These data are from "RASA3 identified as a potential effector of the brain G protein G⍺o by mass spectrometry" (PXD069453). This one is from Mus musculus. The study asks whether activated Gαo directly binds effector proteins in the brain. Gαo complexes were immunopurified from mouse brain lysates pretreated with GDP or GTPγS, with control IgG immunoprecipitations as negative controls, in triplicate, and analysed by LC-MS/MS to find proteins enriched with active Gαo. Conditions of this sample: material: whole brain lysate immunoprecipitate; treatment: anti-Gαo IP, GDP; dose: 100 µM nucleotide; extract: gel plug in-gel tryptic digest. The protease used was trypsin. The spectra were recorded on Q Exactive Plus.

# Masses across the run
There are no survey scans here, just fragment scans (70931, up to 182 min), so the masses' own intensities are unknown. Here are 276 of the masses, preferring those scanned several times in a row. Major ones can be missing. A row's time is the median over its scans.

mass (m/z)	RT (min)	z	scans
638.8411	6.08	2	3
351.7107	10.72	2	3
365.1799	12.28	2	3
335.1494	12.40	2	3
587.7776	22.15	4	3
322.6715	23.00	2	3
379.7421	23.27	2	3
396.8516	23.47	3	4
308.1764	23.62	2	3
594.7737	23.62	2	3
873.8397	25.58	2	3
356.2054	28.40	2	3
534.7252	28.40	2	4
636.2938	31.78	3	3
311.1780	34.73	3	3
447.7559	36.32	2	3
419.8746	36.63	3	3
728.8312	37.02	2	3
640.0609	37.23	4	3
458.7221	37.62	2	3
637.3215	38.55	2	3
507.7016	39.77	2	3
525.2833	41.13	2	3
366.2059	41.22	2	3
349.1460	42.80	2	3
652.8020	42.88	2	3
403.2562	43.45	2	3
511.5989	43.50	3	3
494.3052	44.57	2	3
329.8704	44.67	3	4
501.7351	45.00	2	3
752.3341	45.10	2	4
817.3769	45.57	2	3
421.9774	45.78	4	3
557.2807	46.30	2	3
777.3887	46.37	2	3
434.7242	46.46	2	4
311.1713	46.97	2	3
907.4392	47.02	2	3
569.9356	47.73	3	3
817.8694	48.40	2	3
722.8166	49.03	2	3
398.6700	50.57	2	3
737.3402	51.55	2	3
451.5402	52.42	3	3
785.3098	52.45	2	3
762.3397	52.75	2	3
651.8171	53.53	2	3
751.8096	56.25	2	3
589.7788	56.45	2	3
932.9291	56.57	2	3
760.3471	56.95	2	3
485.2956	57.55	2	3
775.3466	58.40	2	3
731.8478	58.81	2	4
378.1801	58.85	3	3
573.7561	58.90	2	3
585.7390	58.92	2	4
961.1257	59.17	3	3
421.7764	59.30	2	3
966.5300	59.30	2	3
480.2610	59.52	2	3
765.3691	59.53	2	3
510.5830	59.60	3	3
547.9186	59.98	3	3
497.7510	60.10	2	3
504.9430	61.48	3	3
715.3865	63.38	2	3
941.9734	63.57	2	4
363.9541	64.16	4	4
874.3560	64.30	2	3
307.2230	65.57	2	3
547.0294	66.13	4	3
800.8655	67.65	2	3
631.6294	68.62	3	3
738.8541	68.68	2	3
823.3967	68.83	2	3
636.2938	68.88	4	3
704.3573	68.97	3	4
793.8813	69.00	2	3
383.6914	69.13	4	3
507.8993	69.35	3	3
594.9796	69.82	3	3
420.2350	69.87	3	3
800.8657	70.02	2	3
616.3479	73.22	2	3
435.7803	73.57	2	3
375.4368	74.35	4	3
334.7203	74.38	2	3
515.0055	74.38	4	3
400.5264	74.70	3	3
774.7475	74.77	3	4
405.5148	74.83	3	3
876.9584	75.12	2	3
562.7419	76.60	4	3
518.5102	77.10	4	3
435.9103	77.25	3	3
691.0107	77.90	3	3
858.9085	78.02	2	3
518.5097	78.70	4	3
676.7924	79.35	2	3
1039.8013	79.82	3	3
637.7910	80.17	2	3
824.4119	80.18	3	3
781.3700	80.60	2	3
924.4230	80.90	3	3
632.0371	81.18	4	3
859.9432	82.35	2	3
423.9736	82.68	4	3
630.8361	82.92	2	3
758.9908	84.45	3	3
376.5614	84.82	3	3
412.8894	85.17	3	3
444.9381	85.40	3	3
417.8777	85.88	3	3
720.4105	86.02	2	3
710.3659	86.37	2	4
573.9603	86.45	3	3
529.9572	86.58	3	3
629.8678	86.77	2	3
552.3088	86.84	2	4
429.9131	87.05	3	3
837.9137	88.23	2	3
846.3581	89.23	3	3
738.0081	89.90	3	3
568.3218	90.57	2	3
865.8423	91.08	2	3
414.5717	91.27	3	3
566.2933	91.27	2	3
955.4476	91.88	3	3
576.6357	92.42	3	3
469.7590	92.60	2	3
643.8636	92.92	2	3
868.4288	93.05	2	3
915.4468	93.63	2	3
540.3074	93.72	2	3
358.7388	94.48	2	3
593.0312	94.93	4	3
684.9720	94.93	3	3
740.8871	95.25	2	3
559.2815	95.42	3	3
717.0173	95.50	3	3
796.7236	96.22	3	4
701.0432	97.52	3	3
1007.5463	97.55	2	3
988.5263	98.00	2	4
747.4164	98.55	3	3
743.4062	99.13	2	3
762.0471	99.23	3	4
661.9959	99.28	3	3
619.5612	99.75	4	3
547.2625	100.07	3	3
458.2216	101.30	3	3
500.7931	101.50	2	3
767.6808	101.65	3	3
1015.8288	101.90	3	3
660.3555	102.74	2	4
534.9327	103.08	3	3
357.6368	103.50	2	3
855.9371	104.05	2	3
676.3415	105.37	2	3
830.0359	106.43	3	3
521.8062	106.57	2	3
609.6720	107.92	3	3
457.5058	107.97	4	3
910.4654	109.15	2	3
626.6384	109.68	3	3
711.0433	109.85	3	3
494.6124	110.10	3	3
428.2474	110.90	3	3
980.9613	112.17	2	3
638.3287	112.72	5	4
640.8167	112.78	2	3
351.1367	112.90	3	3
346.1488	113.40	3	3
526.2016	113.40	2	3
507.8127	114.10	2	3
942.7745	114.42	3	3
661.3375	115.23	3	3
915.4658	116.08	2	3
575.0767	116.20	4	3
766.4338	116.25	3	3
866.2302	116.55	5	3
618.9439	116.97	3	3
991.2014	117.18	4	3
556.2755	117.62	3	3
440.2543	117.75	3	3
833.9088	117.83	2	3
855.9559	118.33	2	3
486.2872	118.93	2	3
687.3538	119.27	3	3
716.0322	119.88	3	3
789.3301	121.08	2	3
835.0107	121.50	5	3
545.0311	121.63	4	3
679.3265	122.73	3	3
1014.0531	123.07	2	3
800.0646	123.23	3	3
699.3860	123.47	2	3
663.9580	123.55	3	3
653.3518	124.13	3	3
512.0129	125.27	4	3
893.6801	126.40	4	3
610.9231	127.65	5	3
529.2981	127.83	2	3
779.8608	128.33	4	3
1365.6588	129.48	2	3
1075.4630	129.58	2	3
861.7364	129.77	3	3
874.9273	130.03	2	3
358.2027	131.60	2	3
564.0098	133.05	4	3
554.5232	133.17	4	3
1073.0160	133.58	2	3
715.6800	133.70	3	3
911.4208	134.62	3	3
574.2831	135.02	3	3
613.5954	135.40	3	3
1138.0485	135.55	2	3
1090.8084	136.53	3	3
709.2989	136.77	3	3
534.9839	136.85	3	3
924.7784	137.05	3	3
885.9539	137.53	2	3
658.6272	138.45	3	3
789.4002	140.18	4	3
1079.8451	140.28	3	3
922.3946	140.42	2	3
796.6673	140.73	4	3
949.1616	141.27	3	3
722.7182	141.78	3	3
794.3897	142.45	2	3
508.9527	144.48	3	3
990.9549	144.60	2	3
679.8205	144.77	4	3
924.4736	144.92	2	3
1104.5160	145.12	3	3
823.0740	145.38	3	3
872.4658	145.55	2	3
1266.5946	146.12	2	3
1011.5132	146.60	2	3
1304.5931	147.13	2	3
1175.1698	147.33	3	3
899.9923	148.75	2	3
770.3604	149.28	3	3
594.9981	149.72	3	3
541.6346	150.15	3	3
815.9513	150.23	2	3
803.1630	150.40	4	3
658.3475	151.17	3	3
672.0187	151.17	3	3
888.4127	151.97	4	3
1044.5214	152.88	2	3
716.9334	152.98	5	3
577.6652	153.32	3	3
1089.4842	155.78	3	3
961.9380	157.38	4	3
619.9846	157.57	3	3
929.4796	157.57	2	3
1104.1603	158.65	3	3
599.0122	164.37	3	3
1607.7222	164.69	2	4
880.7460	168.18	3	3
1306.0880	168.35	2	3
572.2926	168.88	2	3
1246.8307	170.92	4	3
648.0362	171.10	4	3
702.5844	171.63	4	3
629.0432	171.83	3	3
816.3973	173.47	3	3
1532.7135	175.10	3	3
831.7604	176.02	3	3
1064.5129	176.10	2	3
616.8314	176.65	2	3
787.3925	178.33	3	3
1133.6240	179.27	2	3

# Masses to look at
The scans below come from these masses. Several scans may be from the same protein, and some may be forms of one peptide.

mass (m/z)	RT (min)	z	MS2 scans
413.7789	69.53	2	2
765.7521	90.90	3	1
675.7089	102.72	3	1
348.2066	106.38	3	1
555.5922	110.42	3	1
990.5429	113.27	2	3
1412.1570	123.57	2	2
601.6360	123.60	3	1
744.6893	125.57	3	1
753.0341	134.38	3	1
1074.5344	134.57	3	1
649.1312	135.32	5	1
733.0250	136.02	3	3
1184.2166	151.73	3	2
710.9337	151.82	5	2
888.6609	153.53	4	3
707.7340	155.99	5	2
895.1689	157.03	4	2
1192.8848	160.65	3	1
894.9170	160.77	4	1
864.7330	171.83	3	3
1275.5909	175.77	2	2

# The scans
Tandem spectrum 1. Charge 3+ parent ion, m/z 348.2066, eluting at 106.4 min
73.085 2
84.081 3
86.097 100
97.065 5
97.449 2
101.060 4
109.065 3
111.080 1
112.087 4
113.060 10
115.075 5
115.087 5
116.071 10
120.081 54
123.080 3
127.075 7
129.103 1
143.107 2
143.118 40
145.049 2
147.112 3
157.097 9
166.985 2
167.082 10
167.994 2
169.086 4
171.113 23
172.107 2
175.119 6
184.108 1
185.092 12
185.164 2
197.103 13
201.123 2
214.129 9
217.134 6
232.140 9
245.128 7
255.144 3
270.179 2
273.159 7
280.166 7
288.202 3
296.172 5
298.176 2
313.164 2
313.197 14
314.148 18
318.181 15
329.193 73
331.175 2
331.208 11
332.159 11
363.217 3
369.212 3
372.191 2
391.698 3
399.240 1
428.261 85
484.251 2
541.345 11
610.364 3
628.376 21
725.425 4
Sequence: AVFPSIVGRP, probability 0.99
Annotation: 86.097 (immonium L/I); 112.087 (immonium R-17); 116.071 (y1); 120.081 (immonium F); 129.103 (VG-28 internal); 143.118 (a2); 157.097 (VG internal); 167.082 (PS-18 internal); 171.113 (b2); 185.092 (PS internal); 201.123 (SI internal); 214.129 (GR internal); 217.134 (FP-28 internal); 245.128 (FP internal); 255.144 (y2-17); 270.179 (IVG internal); 280.166 (PSI-18 internal); 298.176 (PSI internal); 313.197 (VGR internal); 314.148 (FPS-18 internal); 318.181 (b3); 329.193 (y3); 332.159 (FPS internal); 363.217 (y7^2+); 428.261 (y4); 484.251 (b5-18); 541.345 (y5); 610.364 (y6-18); 628.376 (y6); 725.425 (y7)

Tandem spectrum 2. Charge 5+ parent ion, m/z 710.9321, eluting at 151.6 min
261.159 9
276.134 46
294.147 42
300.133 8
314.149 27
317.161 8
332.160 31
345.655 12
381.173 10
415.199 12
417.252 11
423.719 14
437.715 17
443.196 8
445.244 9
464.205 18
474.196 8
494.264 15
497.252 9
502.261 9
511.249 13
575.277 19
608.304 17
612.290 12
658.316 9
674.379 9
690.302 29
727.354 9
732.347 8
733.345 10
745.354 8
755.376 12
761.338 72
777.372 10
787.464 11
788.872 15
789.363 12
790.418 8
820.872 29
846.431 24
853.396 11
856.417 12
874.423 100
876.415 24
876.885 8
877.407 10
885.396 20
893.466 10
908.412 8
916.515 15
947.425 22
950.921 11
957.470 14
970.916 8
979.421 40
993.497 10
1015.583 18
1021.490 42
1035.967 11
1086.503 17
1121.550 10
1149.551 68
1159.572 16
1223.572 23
Sequence: FRC[+57.0215]PEALFQPSFLGMESC[+57.0215]GIHETTFNSIM[+15.9949]K, probability 0.99
Annotation: 261.159 (LF internal); 276.134 (FQ internal); 294.147 (y2); 314.149 (PSF-18 internal); 332.160 (PSF internal); 345.655 (b5^2+); 381.173 (b6^2+); 437.715 (b7^2+); 445.244 (PSFL internal); 464.205 (b3); 494.264 (y4); 511.249 (b8^2+); 575.277 (b9^2+); 608.304 (y5); 612.290 (y10^2+); 658.316 (b11-18^2+); 690.302 (b5); 732.347 (b12-17^2+); 733.345 (a6); 755.376 (y6); 761.338 (b6); 788.872 (y14-64^2+); 820.872 (y14^2+); 846.431 (a7); 853.396 (y15-64^2+); 856.417 (y7); 874.423 (b7); 876.885 (y15-17^2+); 885.396 (y15^2+); 893.466 (y8-64); 947.425 (y17-64^2+); 950.921 (y16^2+); 957.470 (y8); 970.916 (y17-17^2+); 979.421 (y17^2+); 993.497 (a8); 1021.490 (b8); 1035.967 (y18^2+); 1086.503 (y9); 1121.550 (a9); 1149.551 (b9); 1159.572 (y10-64); 1223.572 (y10)

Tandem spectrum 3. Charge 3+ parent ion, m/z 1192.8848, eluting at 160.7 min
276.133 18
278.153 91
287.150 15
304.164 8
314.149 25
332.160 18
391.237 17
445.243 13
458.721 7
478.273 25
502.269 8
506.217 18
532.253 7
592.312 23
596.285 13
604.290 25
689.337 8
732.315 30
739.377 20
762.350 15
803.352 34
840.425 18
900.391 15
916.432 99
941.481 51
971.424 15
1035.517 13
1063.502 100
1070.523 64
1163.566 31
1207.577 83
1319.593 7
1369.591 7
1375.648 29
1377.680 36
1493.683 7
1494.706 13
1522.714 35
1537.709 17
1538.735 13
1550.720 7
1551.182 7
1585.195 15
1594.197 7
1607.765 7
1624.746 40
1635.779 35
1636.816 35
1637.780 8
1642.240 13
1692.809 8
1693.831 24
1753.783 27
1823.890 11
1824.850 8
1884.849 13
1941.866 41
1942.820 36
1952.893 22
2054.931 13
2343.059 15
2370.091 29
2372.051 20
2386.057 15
Sequence: [+42.0106]-FRC[+57.0215]PEALFQPSFLGMESC[+57.0215]GIHETTFNSIMK, probability 0.80; else other, probability 0.20
Annotation: 276.133 (FQ internal); 278.153 (y2); 314.149 (PSF-18 internal); 332.160 (PSF internal); 391.237 (y3); 445.243 (PSFL internal); 458.721 (b7^2+); 478.273 (y4); 502.269 (PSFLG internal); 506.217 (b3); 532.253 (b8^2+); 592.312 (y5); 596.285 (b9^2+); 604.290 (y10^2+); 689.337 (y12^2+); 732.315 (b5); 739.377 (y6); 803.352 (b6); 840.425 (y7); 916.432 (b7); 941.481 (y8); 971.424 (y17^2+); 1063.502 (b8); 1070.523 (y9); 1207.577 (y10); 1375.648 (b11); 1377.680 (y12); 1522.714 (b12); 1537.709 (y13); 1585.195 (b27-17^2+); 1624.746 (y14); 1635.779 (b13); 1692.809 (b14); 1753.783 (y15); 1823.890 (b15); 1884.849 (y16); 1941.866 (y17); 1952.893 (b16); 2054.931 (y18); 2370.091 (b20); 2386.057 (y21)

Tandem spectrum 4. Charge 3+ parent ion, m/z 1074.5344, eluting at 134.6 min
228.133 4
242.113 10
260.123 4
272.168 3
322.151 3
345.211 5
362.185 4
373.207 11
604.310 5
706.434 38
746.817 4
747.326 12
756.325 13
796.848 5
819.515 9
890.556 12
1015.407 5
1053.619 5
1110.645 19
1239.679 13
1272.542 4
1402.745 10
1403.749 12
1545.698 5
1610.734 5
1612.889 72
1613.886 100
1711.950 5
Sequence: TTGIVM[+15.9949]DSGDGVTHTVPIYEGYALPHAILR with a sodium ion in place of a proton (+21.982 Da) (unlocalised), probability 0.40; else other, probability 0.60
Annotation: 242.113 (b3-18); 260.123 (b3); 345.211 (y6-17^2+); 373.207 (b4); 706.434 (y6); 746.817 (b15-18^2+); 756.325 (b7); 819.515 (y7); 890.556 (y8); 1015.407 (b10); 1053.619 (y9); 1110.645 (y10); 1239.679 (y11); 1272.542 (b13); 1402.745 (y12); 1403.749 (y12 13C); 1612.889 (y14); 1613.886 (y14 13C); 1711.950 (y15)

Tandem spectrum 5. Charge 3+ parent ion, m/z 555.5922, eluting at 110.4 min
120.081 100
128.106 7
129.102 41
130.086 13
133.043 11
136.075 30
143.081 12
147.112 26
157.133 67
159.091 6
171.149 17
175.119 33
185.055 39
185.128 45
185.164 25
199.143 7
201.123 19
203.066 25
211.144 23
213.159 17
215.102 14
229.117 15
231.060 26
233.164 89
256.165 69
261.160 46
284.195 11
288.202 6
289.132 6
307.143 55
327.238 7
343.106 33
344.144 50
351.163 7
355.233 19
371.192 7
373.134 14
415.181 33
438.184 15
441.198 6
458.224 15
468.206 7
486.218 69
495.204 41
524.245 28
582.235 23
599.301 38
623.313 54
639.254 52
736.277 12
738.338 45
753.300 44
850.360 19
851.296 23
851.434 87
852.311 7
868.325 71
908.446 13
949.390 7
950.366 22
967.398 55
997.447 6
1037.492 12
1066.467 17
Sequence: DDIAALVVDNGSGMC[+57.0215]K, probability 0.99
Annotation: 129.102 (y1-18); 130.086 (y1-17); 133.043 (immonium C(cam)); 147.112 (y1); 203.066 (a2); 231.060 (b2); 256.165 (IAA internal); 284.195 (ALV internal); 289.132 (y2-18); 307.143 (y2); 344.144 (b3); 355.233 (AALV internal); 371.192 (DIAA internal); 415.181 (b4); 438.184 (y3); 458.224 (a5); 468.206 (b5-18); 486.218 (b5); 495.204 (y4); 582.235 (y5); 599.301 (b6); 639.254 (y6); 736.277 (y7-17); 753.300 (y7); 851.296 (y8-17); 868.325 (y8); 949.390 (y9-18); 950.366 (y9-17); 967.398 (y9); 1066.467 (y10)

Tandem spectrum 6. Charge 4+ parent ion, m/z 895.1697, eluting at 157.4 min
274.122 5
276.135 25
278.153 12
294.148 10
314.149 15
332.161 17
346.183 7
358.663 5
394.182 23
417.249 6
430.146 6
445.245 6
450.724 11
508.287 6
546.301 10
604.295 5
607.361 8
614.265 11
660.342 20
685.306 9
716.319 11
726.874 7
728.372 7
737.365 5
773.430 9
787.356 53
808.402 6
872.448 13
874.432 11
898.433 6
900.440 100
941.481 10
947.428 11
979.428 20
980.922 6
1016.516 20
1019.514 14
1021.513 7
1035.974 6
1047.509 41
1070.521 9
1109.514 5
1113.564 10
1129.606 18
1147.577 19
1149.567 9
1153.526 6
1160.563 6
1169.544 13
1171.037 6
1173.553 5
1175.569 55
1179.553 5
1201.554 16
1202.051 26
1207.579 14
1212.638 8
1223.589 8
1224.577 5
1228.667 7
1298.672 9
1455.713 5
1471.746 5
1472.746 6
Sequence: unknown

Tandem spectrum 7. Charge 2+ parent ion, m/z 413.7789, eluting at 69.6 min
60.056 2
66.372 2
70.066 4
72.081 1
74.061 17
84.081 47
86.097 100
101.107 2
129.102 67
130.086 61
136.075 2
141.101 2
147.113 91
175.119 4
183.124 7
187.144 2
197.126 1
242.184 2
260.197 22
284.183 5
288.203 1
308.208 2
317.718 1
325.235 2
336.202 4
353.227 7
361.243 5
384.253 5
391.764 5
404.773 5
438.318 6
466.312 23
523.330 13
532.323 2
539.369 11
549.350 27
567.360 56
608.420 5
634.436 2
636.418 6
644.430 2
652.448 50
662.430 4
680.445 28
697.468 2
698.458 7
Sequence: [+26.0157]-RGILTLK, probability 0.85; else other, probability 0.15
Annotation: 74.061 (immonium T); 84.081 (immonium K-17); 86.097 (immonium L/I); 101.107 (immonium K); 129.102 (y1-18); 130.086 (y1-17); 147.113 (y1); 183.124 (b1); 242.184 (y2-18); 260.197 (y2); 284.183 (b5^2+); 325.235 (a3); 336.202 (b3-17); 353.227 (b3); 361.243 (y3); 404.773 (prec-18^2+); 438.318 (a4); 466.312 (b4); 539.369 (a5); 549.350 (b5-18); 567.360 (b5); 644.430 (y6); 652.448 (a6); 662.430 (b6-18); 680.445 (b6)

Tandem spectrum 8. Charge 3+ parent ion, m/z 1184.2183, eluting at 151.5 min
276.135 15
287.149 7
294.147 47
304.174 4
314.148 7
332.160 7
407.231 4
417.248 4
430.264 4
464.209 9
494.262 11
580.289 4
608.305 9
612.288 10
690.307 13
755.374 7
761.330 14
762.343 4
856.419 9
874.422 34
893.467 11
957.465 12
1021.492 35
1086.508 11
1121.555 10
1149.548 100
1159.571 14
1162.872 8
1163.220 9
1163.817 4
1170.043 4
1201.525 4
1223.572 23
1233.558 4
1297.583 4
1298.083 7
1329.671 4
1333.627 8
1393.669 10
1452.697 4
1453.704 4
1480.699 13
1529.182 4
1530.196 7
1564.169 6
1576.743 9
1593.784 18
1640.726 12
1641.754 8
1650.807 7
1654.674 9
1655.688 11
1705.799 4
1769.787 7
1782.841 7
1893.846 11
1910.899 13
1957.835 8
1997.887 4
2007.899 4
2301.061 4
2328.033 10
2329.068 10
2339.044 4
Same neutral mass as scan 2, in a different charge state and at about the same time. Recurring here: that scan's y4, y5, y6, y7, y8, y9, y10 and y10^2+.
Sequence: FRC[+57.0215]PEALFQPSFLGMESC[+57.0215]GIHETTFNSIM[+15.9949]K, probability 0.99
Annotation: 276.135 (y2-18); 287.149 (b2-17); 294.147 (y2); 304.174 (b2); 314.148 (PSF-18 internal); 332.160 (PSF internal); 407.231 (y3); 430.264 (y4-64); 464.209 (b3); 494.262 (y4); 580.289 (y10-64^2+); 608.305 (y5); 612.288 (y10^2+); 690.307 (b5); 755.374 (y6); 761.330 (b6); 856.419 (y7); 874.422 (b7); 893.467 (y8-64); 957.465 (y8); 1021.492 (b8); 1086.508 (y9); 1121.555 (a9); 1149.548 (b9); 1159.571 (y10-64); 1162.872 (prec-64^3+); 1201.525 (y21^2+); 1223.572 (y10); 1297.583 (b22^2+); 1298.083 (b22^2+ 13C); 1329.671 (y12-64); 1333.627 (b11); 1393.669 (y12); 1452.697 (a12); 1453.704 (a12 13C); 1480.699 (b12); 1529.182 (b26^2+); 1564.169 (b27-17^2+); 1576.743 (b13-17); 1593.784 (b13); 1640.726 (y14); 1650.807 (b14); 1769.787 (y15); 1893.846 (b16-17); 1910.899 (b16); 1957.835 (y17); 2328.033 (b20)

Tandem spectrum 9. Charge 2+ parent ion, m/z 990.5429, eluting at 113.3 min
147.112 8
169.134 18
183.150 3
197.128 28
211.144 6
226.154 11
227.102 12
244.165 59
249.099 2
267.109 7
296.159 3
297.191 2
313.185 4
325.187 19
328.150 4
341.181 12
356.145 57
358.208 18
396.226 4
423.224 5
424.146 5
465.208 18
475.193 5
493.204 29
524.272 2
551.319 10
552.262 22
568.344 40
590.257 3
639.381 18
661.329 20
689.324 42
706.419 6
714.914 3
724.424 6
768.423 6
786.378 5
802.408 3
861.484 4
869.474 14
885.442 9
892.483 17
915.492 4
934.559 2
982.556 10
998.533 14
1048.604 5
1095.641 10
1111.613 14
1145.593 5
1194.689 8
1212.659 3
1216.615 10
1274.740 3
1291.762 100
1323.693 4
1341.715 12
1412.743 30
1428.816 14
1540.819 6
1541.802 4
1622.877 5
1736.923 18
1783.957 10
Sequence: [+26.0157]-VAPEEHPVLLTEAPLNPK, probability 0.90
Annotation: 147.112 (y1); 169.134 (a2); 183.150 (PL-28 internal); 197.128 (b2); 211.144 (PL internal); 226.154 (y2-18); 227.102 (PE internal); 244.165 (y2); 249.099 (EH-18 internal); 267.109 (EH internal); 325.187 (PLN internal); 341.181 (y3-17); 356.145 (PEE internal); 358.208 (y3); 396.226 (APLN internal); 423.224 (b4); 493.204 (PEEH internal); 524.272 (a5); 551.319 (y5-17); 552.262 (b5); 568.344 (y5); 590.257 (PEEHP internal); 639.381 (y6); 661.329 (a6); 689.324 (b6); 714.914 (y13^2+); 768.423 (y7); 786.378 (b7); 869.474 (y8); 885.442 (b8); 892.483 (y16^2+); 982.556 (y9); 998.533 (b9); 1095.641 (y10); 1111.613 (b10); 1212.659 (b11); 1274.740 (y12-17); 1291.762 (y12); 1323.693 (b12-18); 1341.715 (b12); 1412.743 (b13); 1428.816 (y13); 1622.877 (b15); 1736.923 (b16); 1783.957 (y16)

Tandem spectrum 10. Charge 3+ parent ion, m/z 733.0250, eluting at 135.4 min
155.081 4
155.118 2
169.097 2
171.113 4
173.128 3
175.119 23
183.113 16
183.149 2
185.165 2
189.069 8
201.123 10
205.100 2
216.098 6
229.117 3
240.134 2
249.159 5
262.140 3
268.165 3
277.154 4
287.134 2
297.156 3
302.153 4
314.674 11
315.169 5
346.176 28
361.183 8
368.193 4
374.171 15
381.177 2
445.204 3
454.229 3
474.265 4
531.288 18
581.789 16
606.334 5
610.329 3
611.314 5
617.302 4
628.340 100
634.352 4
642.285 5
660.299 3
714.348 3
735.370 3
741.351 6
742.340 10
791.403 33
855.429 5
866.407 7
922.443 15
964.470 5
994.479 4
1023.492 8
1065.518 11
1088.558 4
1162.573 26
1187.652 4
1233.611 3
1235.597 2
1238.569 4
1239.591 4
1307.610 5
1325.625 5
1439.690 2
Sequence: D[-18.0106]LYANTVLSGGTTMYPGIADR, probability 0.35; else D[-18.0106]LYANTVLSGGTTMYPGLADR, probability 0.35; else DLYANT[-18.0106]VLSGGTTMYPGIADR, probability 0.10; else other, probability 0.20
Annotation (best match): 155.081 (PG internal); 171.113 (GI internal); 173.128 (TV-28 internal); 175.119 (y1); 183.113 (a2); 201.123 (TV internal); 216.098 (NT internal); 249.159 (LY-28 internal); 268.165 (PGI internal); 277.154 (LY internal); 287.134 (ANT internal); 314.674 (y6^2+); 346.176 (a3); 361.183 (y3); 374.171 (b3); 445.204 (b4); 454.229 (PGIAD internal); 474.265 (y4); 531.288 (y5); 610.329 (y6-18); 611.314 (y6-17); 628.340 (y6); 642.285 (b6-18); 660.299 (b6); 741.351 (b7-18); 742.340 (b7-17); 791.403 (y7); 855.429 (b8-17); 922.443 (y8); 1023.492 (y9); 1307.610 (y13-18); 1325.625 (y13)

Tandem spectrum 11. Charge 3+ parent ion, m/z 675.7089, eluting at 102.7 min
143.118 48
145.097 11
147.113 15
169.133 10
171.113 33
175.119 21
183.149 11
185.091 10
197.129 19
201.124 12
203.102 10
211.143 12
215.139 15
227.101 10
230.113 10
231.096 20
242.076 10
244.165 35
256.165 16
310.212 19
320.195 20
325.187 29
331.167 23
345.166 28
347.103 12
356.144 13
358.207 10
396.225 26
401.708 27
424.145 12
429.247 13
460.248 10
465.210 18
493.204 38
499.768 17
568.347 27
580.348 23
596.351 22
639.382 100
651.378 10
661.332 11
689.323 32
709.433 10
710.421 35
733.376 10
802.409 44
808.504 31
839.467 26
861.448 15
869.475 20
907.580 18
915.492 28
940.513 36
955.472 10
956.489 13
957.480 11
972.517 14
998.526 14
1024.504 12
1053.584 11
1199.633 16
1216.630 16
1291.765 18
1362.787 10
Sequence: VAPEEHPVLLTEAPLNPKA, probability 0.90
Annotation: 143.118 (a2); 171.113 (b2); 201.124 (y2-17); 310.212 (PVL internal); 320.195 (y6^2+); 325.187 (PLN internal); 356.144 (PEE internal); 396.225 (APLN internal); 429.247 (y4); 493.204 (PEEH internal); 639.382 (y6); 689.323 (PEEHPV internal); 710.421 (y7); 839.467 (y8); 940.513 (y9); 972.517 (b9); 1053.584 (y10); 1362.787 (y13)

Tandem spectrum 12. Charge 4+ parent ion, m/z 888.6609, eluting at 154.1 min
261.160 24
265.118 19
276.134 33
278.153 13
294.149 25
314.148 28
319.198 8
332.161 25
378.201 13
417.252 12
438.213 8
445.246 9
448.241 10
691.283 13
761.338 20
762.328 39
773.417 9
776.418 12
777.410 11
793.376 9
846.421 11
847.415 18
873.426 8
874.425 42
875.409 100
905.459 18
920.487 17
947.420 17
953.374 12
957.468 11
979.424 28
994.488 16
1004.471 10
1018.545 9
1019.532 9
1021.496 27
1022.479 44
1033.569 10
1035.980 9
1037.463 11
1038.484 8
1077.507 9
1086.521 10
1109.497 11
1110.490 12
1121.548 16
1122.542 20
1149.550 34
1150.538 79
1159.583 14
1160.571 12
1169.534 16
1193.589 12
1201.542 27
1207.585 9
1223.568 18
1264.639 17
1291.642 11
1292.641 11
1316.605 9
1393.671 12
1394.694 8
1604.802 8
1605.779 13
Sequence: FRC[+57.0215]PEALFQ[+0.9840]PSFLGMESC[+57.0215]GIHETTFNSIM[+15.9949]K, probability 0.20; else FRC[+57.0215]PEALFQPSFLGMESC[+57.0215]GIHETTFNSIM[+15.9949]K as its M+1 isotope, probability 0.10; else other, probability 0.70
Annotation (best match): 294.149 (y2); 314.148 (PSF-18 internal); 332.161 (PSF internal); 445.246 (PSFL internal); 761.338 (b6); 874.425 (b7); 947.420 (b16-18^2+); 957.468 (y8); 979.424 (y17^2+); 1004.471 (b8-17); 1021.496 (b8); 1035.980 (y18^2+); 1077.507 (y19-64^2+); 1086.521 (y9); 1109.497 (y19^2+); 1122.542 (a9); 1150.538 (b9); 1201.542 (y21^2+); 1223.568 (y10); 1316.605 (b11-18); 1393.671 (y12)

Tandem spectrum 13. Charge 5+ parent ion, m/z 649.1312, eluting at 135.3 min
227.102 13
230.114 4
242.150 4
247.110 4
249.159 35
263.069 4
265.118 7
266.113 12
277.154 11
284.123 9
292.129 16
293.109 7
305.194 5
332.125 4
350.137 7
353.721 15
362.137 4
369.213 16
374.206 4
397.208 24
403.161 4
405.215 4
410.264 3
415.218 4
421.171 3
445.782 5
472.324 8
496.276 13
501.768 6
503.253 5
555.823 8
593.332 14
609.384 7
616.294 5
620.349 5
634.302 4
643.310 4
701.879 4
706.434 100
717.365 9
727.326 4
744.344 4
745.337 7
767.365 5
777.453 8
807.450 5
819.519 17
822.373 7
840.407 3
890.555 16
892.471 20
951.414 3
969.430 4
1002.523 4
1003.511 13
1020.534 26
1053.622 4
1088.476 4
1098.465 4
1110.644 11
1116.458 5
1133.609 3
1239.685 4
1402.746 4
Sequence: [+42.0106]-TTGIVM[+15.9949]DSGDGVTHTVPIYEGYALPHAILR, probability 0.35; else other, probability 0.65
Annotation: 227.102 (b2-18); 247.110 (VM[+15.9949] internal); 249.159 (IY-28 internal); 263.069 (M[+15.9949]D internal); 277.154 (IY internal); 284.123 (b3-18); 292.129 (GYA internal); 305.194 (y5^2+); 332.125 (YEG-18 internal); 350.137 (YEG internal); 353.721 (y6^2+); 362.137 (VM[+15.9949]D internal); 374.206 (PIY internal); 397.208 (b4-18); 405.215 (GYAL internal); 410.264 (y7^2+); 415.218 (b4); 421.171 (EGYA internal); 445.782 (y8^2+); 472.324 (y4); 496.276 (b5-18); 503.253 (PIYE internal); 555.823 (y10^2+); 609.384 (y5); 620.349 (y11^2+); 643.310 (b6-18); 701.879 (y12^2+); 706.434 (y6); 819.519 (y7); 890.555 (y8); 1053.622 (y9); 1110.644 (y10); 1239.685 (y11); 1402.746 (y12)

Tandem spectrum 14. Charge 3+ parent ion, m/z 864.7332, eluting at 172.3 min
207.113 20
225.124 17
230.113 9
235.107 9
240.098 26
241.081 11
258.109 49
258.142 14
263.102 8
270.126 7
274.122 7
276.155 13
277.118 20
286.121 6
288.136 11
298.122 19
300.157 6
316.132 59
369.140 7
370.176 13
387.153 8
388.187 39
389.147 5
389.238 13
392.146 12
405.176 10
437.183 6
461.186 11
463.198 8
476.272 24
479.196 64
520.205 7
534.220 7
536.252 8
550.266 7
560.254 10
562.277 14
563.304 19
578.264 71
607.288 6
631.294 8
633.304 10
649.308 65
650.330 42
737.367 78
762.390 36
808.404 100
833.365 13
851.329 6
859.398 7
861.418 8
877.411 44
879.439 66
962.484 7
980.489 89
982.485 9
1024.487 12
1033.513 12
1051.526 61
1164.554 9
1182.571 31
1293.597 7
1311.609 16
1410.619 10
Sequence: [+42.0106]-LC[+57.0215]YVALDFEQEMATAASSSSLEK, probability 0.90
Annotation: 230.113 (AAS internal); 235.107 (DF-28 internal); 240.098 (EQ-18 internal); 258.109 (EQ internal); 258.142 (y2-18); 263.102 (DF internal); 276.155 (y2); 277.118 (FE internal); 288.136 (a2); 298.122 (b2-18); 300.157 (ALD internal); 316.132 (b2); 369.140 (EQE-18 internal); 387.153 (EQE internal); 389.147 (QEM internal); 389.238 (y3); 392.146 (DFE internal); 405.176 (FEQ internal); 461.186 (b3-18); 476.272 (y4); 479.196 (b3); 520.205 (DFEQ internal); 534.220 (FEQE internal); 550.266 (a4); 560.254 (b4-18); 563.304 (y5); 578.264 (b4); 631.294 (b5-18); 633.304 (y6-17); 649.308 (b5); 650.330 (y6); 737.367 (y7); 762.390 (b6); 808.404 (y8); 859.398 (b7-18); 877.411 (b7); 879.439 (y9); 962.484 (y10-18); 980.489 (y10); 1024.487 (b8); 1033.513 (y11-18); 1051.526 (y11); 1164.554 (y12-18); 1182.571 (y12); 1293.597 (y13-18); 1311.609 (y13); 1410.619 (b11)

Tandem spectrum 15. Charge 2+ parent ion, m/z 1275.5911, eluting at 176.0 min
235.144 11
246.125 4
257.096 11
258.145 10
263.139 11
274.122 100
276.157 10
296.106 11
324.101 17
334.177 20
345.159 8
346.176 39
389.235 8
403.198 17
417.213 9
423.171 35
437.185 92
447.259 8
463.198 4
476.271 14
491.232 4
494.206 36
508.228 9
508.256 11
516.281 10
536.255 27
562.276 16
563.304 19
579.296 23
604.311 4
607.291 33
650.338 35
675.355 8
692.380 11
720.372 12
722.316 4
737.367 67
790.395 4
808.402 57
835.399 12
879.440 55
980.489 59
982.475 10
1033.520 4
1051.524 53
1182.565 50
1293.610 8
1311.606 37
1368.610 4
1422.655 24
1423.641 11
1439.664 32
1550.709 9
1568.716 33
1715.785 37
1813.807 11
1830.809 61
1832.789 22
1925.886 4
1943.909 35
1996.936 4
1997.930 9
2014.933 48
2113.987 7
Compared with scan 14, the neutral mass is about 42.01 Da lighter. The peaks in common include scan 14's y6, y7, y8, y9, y10, y11, y12 and y13. Shifted by that mass: that scan's b2 to 274.122, b3 to 437.185, b4 to 536.255, b5 to 607.291, b6 to 720.372.
Sequence: LC[+57.0215]YVALDFEQEMATAASSSSLEK, probability 0.99
Annotation: 235.144 (YV-28 internal); 246.125 (a2); 258.145 (y2-18); 263.139 (YV internal); 274.122 (b2); 276.157 (y2); 296.106 (C[+57.0215]Y-28 internal); 324.101 (C[+57.0215]Y internal); 334.177 (YVA internal); 389.235 (y3); 423.171 (C[+57.0215]YV internal); 437.185 (b3); 447.259 (YVAL internal); 476.271 (y4); 494.206 (C[+57.0215]YVA internal); 508.256 (a4); 536.255 (b4); 563.304 (y5); 579.296 (a5); 607.291 (b5); 650.338 (y6); 692.380 (a6); 720.372 (b6); 737.367 (y7); 790.395 (y8-18); 808.402 (y8); 835.399 (b7); 879.440 (y9); 980.489 (y10); 982.475 (b8); 1033.520 (y11-18); 1051.524 (y11); 1182.565 (y12); 1293.610 (y13-18); 1311.606 (y13); 1368.610 (b11); 1422.655 (y14-17); 1439.664 (y14); 1550.709 (y15-18); 1568.716 (y15); 1715.785 (y16); 1813.807 (b16); 1830.809 (y17); 1925.886 (y18-18); 1943.909 (y18); 1996.936 (y19-18); 1997.930 (y19-17); 2014.933 (y19); 2113.987 (y20)

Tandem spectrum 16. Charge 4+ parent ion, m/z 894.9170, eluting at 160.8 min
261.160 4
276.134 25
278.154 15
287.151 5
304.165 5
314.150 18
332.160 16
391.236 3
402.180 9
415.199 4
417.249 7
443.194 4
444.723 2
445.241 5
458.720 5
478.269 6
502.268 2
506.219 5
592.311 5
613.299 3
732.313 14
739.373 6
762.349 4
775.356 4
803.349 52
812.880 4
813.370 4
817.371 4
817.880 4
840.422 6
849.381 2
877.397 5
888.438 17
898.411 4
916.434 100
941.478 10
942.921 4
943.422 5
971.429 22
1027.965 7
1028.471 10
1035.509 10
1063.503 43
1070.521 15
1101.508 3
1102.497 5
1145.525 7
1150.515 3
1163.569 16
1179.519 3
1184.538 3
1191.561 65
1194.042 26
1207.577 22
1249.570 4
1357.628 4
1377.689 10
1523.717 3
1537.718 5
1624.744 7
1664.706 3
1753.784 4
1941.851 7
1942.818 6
Sequence: [+42.0106]-FRC[+57.0215]PEALFQPSFLGMESC[+57.0215]GIHETTFNSIMK, probability 0.90
Annotation: 261.160 (LF internal); 276.134 (FQ internal); 278.154 (y2); 314.150 (PSF-18 internal); 332.160 (PSF internal); 391.236 (y3); 402.180 (b6^2+); 445.241 (PSFL internal); 458.720 (b7^2+); 478.269 (y4); 502.268 (PSFLG internal); 506.219 (b3); 592.311 (y5); 732.313 (b5); 739.373 (y6); 775.356 (a6); 803.349 (b6); 812.880 (y14^2+); 840.422 (y7); 877.397 (y15^2+); 888.438 (a7); 916.434 (b7); 941.478 (y8); 942.921 (y16^2+); 943.422 (y16^2+ 13C); 971.429 (y17^2+); 1027.965 (y18^2+); 1028.471 (y18^2+ 13C); 1035.509 (a8); 1063.503 (b8); 1070.521 (y9); 1101.508 (y19^2+); 1163.569 (a9); 1184.538 (y21-18^2+); 1191.561 (b9); 1207.577 (y10); 1357.628 (b11-18); 1377.689 (y12); 1537.718 (y13); 1624.744 (y14); 1753.784 (y15); 1941.851 (y17)

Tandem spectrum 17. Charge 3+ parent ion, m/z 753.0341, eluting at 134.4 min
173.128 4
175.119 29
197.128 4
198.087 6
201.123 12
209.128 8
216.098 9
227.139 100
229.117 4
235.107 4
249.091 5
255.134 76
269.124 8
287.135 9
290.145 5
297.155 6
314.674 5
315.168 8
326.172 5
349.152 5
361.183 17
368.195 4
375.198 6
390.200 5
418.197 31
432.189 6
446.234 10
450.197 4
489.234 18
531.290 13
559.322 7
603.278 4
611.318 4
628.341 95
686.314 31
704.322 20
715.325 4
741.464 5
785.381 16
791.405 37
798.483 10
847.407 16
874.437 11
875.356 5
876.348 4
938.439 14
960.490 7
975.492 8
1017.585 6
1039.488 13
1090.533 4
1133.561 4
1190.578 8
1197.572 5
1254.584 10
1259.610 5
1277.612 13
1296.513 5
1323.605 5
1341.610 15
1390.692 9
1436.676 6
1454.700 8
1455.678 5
Sequence: [+26.0157]-DLYANTVLSGGTTM[+15.9949]YPGIADR, probability 0.45; else [+26.0157]-DLYANTVLSGGTTM[+15.9949]YPGLADR, probability 0.45
The I/L forms fit the peaks equally well.
Annotation (best match): 173.128 (TV-28 internal); 175.119 (y1); 198.087 (NT-18 internal); 201.123 (TV internal); 216.098 (NT internal); 227.139 (a2); 235.107 (YA internal); 249.091 (TM[+15.9949] internal); 255.134 (b2); 269.124 (ANT-18 internal); 287.135 (ANT internal); 290.145 (y2); 297.155 (NTV-18 internal); 314.674 (y6^2+); 315.168 (NTV internal); 349.152 (YAN internal); 361.183 (y3); 390.200 (a3); 418.197 (b3); 450.197 (YANT internal); 489.234 (b4); 531.290 (y5); 603.278 (b5); 611.318 (y6-17); 628.341 (y6); 686.314 (b6-18); 704.322 (b6); 785.381 (b7-18); 791.405 (y7); 874.437 (y8-64); 938.439 (y8); 975.492 (y9-64); 1039.488 (y9); 1133.561 (y11-64); 1190.578 (y12-64); 1254.584 (y12); 1277.612 (y13-64); 1323.605 (y13-18); 1341.610 (y13); 1390.692 (y14-64); 1436.676 (y14-18); 1454.700 (y14)

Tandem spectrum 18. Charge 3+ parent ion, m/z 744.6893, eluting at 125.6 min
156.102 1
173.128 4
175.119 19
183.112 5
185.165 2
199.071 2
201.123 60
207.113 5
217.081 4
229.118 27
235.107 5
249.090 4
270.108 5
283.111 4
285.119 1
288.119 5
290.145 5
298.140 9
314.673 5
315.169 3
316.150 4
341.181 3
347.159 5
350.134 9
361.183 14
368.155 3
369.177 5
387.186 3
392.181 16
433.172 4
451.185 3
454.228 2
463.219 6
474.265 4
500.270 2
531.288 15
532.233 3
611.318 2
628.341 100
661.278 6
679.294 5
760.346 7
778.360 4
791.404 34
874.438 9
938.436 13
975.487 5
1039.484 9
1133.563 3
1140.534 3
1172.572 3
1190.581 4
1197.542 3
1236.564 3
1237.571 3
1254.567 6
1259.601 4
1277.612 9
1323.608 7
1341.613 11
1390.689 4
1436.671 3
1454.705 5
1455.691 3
Sequence: DLYAN[+0.9840]TVLSGGTTM[+15.9949]YPGIADR, probability 0.50; else DLYAN[+0.9840]TVLSGGTTM[+15.9949]YPGLADR, probability 0.50
The I/L forms fit the peaks equally well.
Annotation (best match): 175.119 (y1); 199.071 (N[+0.9840]T-18 internal); 201.123 (a2); 207.113 (YA-28 internal); 217.081 (N[+0.9840]T internal); 229.118 (b2); 235.107 (YA internal); 249.090 (TM[+15.9949] internal); 270.108 (AN[+0.9840]T-18 internal); 288.119 (AN[+0.9840]T internal); 290.145 (y2); 298.140 (N[+0.9840]TV-18 internal); 314.673 (y6^2+); 316.150 (N[+0.9840]TV internal); 350.134 (YAN[+0.9840] internal); 361.183 (y3); 387.186 (AN[+0.9840]TV internal); 392.181 (b3); 451.185 (YAN[+0.9840]T internal); 454.228 (PGIAD internal); 463.219 (b4); 474.265 (y4); 531.288 (y5); 611.318 (y6-17); 628.341 (y6); 661.278 (b6-18); 679.294 (b6); 760.346 (b7-18); 778.360 (b7); 791.404 (y7); 874.438 (y8-64); 938.436 (y8); 975.487 (y9-64); 1039.484 (y9); 1133.563 (y11-64); 1140.534 (y10); 1190.581 (y12-64); 1236.564 (y12-18); 1237.571 (y12-18 13C); 1254.567 (y12); 1277.612 (y13-64); 1323.608 (y13-18); 1341.613 (y13); 1390.689 (y14-64); 1436.671 (y14-18); 1454.705 (y14)

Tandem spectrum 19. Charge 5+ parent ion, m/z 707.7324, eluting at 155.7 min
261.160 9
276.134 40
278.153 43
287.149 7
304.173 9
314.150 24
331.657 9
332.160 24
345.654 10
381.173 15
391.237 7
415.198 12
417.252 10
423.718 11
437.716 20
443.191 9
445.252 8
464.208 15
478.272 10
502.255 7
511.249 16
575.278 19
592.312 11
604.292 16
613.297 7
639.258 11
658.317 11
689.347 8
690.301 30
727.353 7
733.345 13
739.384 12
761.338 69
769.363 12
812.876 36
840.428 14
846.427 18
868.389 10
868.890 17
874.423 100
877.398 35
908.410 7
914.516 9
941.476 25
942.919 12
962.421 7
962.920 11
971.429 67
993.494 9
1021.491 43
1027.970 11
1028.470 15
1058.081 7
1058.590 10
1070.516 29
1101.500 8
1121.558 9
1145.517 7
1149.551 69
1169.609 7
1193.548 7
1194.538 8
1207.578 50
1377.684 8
Relative to scan 2, the neutral mass is about 16.00 Da lighter. Shared peaks include that scan's b6, b6^2+, b7, b7^2+, b8, b8^2+, b9 and b9^2+. Moved by the same mass: that scan's y2 to 278.153, y4 to 478.272, y5 to 592.312, y6 to 739.384, y7 to 840.428.
Sequence: FRC[+57.0215]PEALFQPSFLGMESC[+57.0215]GIHETTFNSIMK, probability 0.99
Annotation: 261.160 (LF internal); 276.134 (FQ internal); 278.153 (y2); 287.149 (b2-17); 304.173 (b2); 314.150 (PSF-18 internal); 332.160 (PSF internal); 345.654 (b5^2+); 381.173 (b6^2+); 391.237 (y3); 437.716 (b7^2+); 464.208 (b3); 478.272 (y4); 511.249 (b8^2+); 575.278 (b9^2+); 592.312 (y5); 604.292 (y10^2+); 658.317 (b11-18^2+); 689.347 (y12^2+); 690.301 (b5); 733.345 (a6); 739.384 (y6); 761.338 (b6); 769.363 (y13^2+); 812.876 (y14^2+); 840.428 (y7); 846.427 (a7); 868.389 (y15-18^2+); 868.890 (y15-17^2+); 874.423 (b7); 877.398 (y15^2+); 941.476 (y8); 942.919 (y16^2+); 962.421 (y17-18^2+); 962.920 (y17-17^2+); 971.429 (y17^2+); 993.494 (a8); 1021.491 (b8); 1027.970 (y18^2+); 1028.470 (y18^2+ 13C); 1070.516 (y9); 1101.500 (y19^2+); 1121.558 (a9); 1149.551 (b9); 1193.548 (y21^2+); 1207.578 (y10); 1377.684 (y12)

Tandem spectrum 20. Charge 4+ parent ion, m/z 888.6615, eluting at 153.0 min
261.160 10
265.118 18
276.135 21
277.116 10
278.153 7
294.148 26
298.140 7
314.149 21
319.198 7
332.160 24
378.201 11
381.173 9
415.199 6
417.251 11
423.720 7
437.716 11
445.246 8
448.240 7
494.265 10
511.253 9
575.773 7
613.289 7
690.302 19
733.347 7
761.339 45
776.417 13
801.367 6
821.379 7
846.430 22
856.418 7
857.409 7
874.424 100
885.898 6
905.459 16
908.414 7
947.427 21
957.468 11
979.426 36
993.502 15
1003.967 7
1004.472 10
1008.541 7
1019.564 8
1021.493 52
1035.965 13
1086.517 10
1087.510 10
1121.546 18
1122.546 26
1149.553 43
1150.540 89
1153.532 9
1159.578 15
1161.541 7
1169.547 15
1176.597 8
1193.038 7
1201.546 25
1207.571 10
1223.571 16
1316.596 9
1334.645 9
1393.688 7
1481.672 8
Sequence: FRC[+57.0215]PEALFQPSFLGMESC[+57.0215]GIHETTFNSIM[+15.9949]K as its M+1 isotope, probability 0.70; else FRC[+57.0215]PEALFQ[+0.9840]PSFLGMESC[+57.0215]GIHETTFNSIM[+15.9949]K, probability 0.20
The extra dalton could be deamidation or an isotope peak.
Annotation (best match): 261.160 (LF internal); 276.135 (FQ internal); 294.148 (y2); 298.140 (PEA internal); 314.149 (PSF-18 internal); 332.160 (PSF internal); 381.173 (b6^2+); 437.716 (b7^2+); 445.246 (PSFL internal); 494.265 (y4); 511.253 (b8^2+); 690.302 (b5); 733.347 (a6); 761.339 (b6); 801.367 (y21^3+); 846.430 (a7); 856.418 (y7); 874.424 (b7); 947.427 (y17-64^2+); 957.468 (y8); 979.426 (y17^2+); 993.502 (a8); 1003.967 (y18-64^2+); 1004.472 (b8-17); 1021.493 (b8); 1035.965 (y18^2+); 1086.517 (y9); 1149.553 (b9); 1159.578 (y10-64); 1169.547 (y21-64^2+); 1193.038 (y21-17^2+); 1201.546 (y21^2+); 1223.571 (y10); 1393.688 (y12)

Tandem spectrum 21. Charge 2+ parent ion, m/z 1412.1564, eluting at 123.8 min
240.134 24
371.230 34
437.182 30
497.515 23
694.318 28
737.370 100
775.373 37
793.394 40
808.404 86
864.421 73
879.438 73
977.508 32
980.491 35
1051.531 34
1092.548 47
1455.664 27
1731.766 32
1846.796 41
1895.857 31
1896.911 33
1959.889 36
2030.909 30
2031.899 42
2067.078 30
Compared with scan 15, this peptide measures about 273.13 Da heavier. Shared peaks include scan 15's y7, y8, y9, y10 and y11.
Sequence: EKLC[+57.0215]YVALDFEQEM[+15.9949]ATAASSSSLEK, probability 0.99
Annotation: 240.134 (b2-18); 371.230 (b3); 437.182 (LC[+57.0215]Y internal); 694.318 (b5); 737.370 (y7); 775.373 (b6-18); 793.394 (b6); 808.404 (y8); 864.421 (b7); 879.438 (y9); 977.508 (b8); 980.491 (y10); 1051.531 (y11); 1092.548 (b9); 1455.664 (y14); 1731.766 (y16); 1846.796 (y17); 1959.889 (y18); 2030.909 (y19); 2031.899 (y19 13C)

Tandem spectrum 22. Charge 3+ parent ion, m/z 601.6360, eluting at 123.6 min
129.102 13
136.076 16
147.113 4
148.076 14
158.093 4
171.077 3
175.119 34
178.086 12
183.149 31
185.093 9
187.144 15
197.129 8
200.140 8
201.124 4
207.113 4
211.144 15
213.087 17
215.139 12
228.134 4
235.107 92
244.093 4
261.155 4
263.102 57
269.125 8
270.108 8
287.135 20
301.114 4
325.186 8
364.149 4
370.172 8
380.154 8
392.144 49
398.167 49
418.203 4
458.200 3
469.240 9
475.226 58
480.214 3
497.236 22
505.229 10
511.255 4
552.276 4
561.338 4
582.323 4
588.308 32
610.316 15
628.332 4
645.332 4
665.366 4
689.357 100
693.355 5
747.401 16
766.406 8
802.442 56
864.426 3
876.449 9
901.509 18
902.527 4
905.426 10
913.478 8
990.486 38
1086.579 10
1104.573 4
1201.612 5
Sequence: [+42.0106]-GYELPDGQVITIGNER, probability 0.85; else other, probability 0.15
Annotation: 136.076 (immonium Y); 158.093 (y1-17); 175.119 (y1); 183.149 (LP-28 internal); 185.093 (PD-28 internal); 187.144 (IT-28 internal); 197.129 (IT-18 internal); 200.140 (QV-28 internal); 211.144 (LP internal); 213.087 (PD internal); 215.139 (IT internal); 228.134 (QV internal); 235.107 (a2); 244.093 (NE internal); 263.102 (b2); 270.108 (PDG internal); 287.135 (y2-17); 301.114 (DGQ internal); 364.149 (a3); 392.144 (b3); 398.167 (PDGQ internal); 418.203 (y3); 458.200 (y4-17); 475.226 (y4); 497.236 (PDGQV internal); 505.229 (b4); 588.308 (y5); 610.316 (PDGQVI internal); 689.357 (y6); 802.442 (y7); 901.509 (y8); 1086.579 (y10); 1201.612 (y11)

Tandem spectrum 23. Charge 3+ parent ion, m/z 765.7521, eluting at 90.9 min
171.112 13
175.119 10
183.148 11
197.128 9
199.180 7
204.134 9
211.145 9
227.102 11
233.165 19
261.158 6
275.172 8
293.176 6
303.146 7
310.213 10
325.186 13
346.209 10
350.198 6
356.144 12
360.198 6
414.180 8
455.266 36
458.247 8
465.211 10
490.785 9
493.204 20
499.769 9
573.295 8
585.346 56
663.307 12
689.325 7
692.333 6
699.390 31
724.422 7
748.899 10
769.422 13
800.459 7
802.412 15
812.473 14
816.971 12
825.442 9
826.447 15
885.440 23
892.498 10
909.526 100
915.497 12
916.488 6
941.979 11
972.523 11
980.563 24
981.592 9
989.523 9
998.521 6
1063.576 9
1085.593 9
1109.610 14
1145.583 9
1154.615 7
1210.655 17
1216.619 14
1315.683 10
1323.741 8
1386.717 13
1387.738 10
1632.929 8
Compared with scan 11, the neutral mass is about 270.13 Da heavier. Shared peaks include that scan's b2 and b9. Moved by the same mass, divided by the ion's charge: scan 11's y4 to 699.390 (y6 here), y6 to 909.526 (y8 here), y6^2+ to 455.266 (y8^2+ here), y7 to 980.563 (y9 here), y8 to 1109.610 (y10 here).
Sequence: VAPEEHPVLLTEAPLNPKANR, probability 0.99
Annotation: 171.112 (b2); 175.119 (y1); 183.148 (PL-28 internal); 197.128 (PV internal); 211.145 (PL internal); 227.102 (PE internal); 293.176 (y5^2+); 310.213 (PVL internal); 325.186 (PLN internal); 350.198 (y6^2+); 356.144 (PEE internal); 360.198 (y3); 455.266 (y8^2+); 490.785 (y9^2+); 493.204 (PEEH internal); 585.346 (y5); 663.307 (b6); 689.325 (PEEHPV internal); 699.390 (y6); 812.473 (y7); 816.971 (y15^2+); 892.498 (y8-17); 909.526 (y8); 972.523 (b9); 980.563 (y9); 1085.593 (b10); 1109.610 (y10); 1210.655 (y11); 1315.683 (b12); 1323.741 (y12); 1386.717 (b13); 1632.929 (y15)

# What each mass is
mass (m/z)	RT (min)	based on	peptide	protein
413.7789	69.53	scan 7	[+26.0157]-RGILTLK	Actb (or a close relative)
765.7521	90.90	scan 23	VAPEEHPVLLTEAPLNPKANR	Actb (or a close relative)
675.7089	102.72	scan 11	VAPEEHPVLLTEAPLNPKA	Actb (or a close relative)
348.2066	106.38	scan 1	AVFPSIVGRP	Actb (or a close relative)
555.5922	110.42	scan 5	DDIAALVVDNGSGMC[+57.0215]K	Actb
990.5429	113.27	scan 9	[+26.0157]-VAPEEHPVLLTEAPLNPK	Actb (or a close relative)
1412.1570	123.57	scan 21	EKLC[+57.0215]YVALDFEQEM[+15.9949]ATAASSSSLEK	Actb (or a close relative)
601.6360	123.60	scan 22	[+42.0106]-GYELPDGQVITIGNER	a variant or close relative of Actb
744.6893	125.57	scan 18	DLYAN[+0.9840]TVLSGGTTM[+15.9949]YPGIADR (I or L uncertain)	Actb (or a close relative)
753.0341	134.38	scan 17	[+26.0157]-DLYANTVLSGGTTM[+15.9949]YPGIADR (I or L uncertain)	Actb (or a close relative)
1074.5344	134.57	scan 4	TTGIVM[+15.9949]DSGDGVTHTVPIYEGYALPHAILR and a sodium ion in place of a proton (+21.982 Da), position not fixed by the fragments (only a guess)	Actb (or a close relative), if the peptide is right
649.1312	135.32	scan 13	[+42.0106]-TTGIVM[+15.9949]DSGDGVTHTVPIYEGYALPHAILR (only a guess)	Actb (or a close relative), if the peptide is right
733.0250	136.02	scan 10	D[-18.0106]LYANTVLSGGTTMYPGIADR (only a guess)	Actb (or a close relative), if the peptide is right
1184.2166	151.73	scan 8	FRC[+57.0215]PEALFQPSFLGMESC[+57.0215]GIHETTFNSIM[+15.9949]K	Actb (or a close relative)
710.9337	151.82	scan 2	FRC[+57.0215]PEALFQPSFLGMESC[+57.0215]GIHETTFNSIM[+15.9949]K	Actb (or a close relative)
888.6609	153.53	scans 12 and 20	FRC[+57.0215]PEALFQPSFLGMESC[+57.0215]GIHETTFNSIM[+15.9949]K as its M+1 isotope (uncertain)	Actb (or a close relative)
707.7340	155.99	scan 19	FRC[+57.0215]PEALFQPSFLGMESC[+57.0215]GIHETTFNSIMK	Actb (or a close relative)
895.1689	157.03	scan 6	unassigned	-
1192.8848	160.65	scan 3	[+42.0106]-FRC[+57.0215]PEALFQPSFLGMESC[+57.0215]GIHETTFNSIMK (uncertain)	Actb (or a close relative), if the peptide is right
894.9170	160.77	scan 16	[+42.0106]-FRC[+57.0215]PEALFQPSFLGMESC[+57.0215]GIHETTFNSIMK	Actb (or a close relative)
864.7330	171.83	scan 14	[+42.0106]-LC[+57.0215]YVALDFEQEMATAASSSSLEK	Actb (or a close relative)
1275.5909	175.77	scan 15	LC[+57.0215]YVALDFEQEMATAASSSSLEK	Actb (or a close relative)

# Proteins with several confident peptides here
- Scans 1, 2, 5, 7, 8, 9, 11, 14, 15, 16, 17, 18, 19, 20, 21, 22 and 23: 11 peptides of Actin, cytoplasmic 1 (Actb, P60710) or of its close relatives. Scans 3, 4, 10, 12 and 13 may belong here too.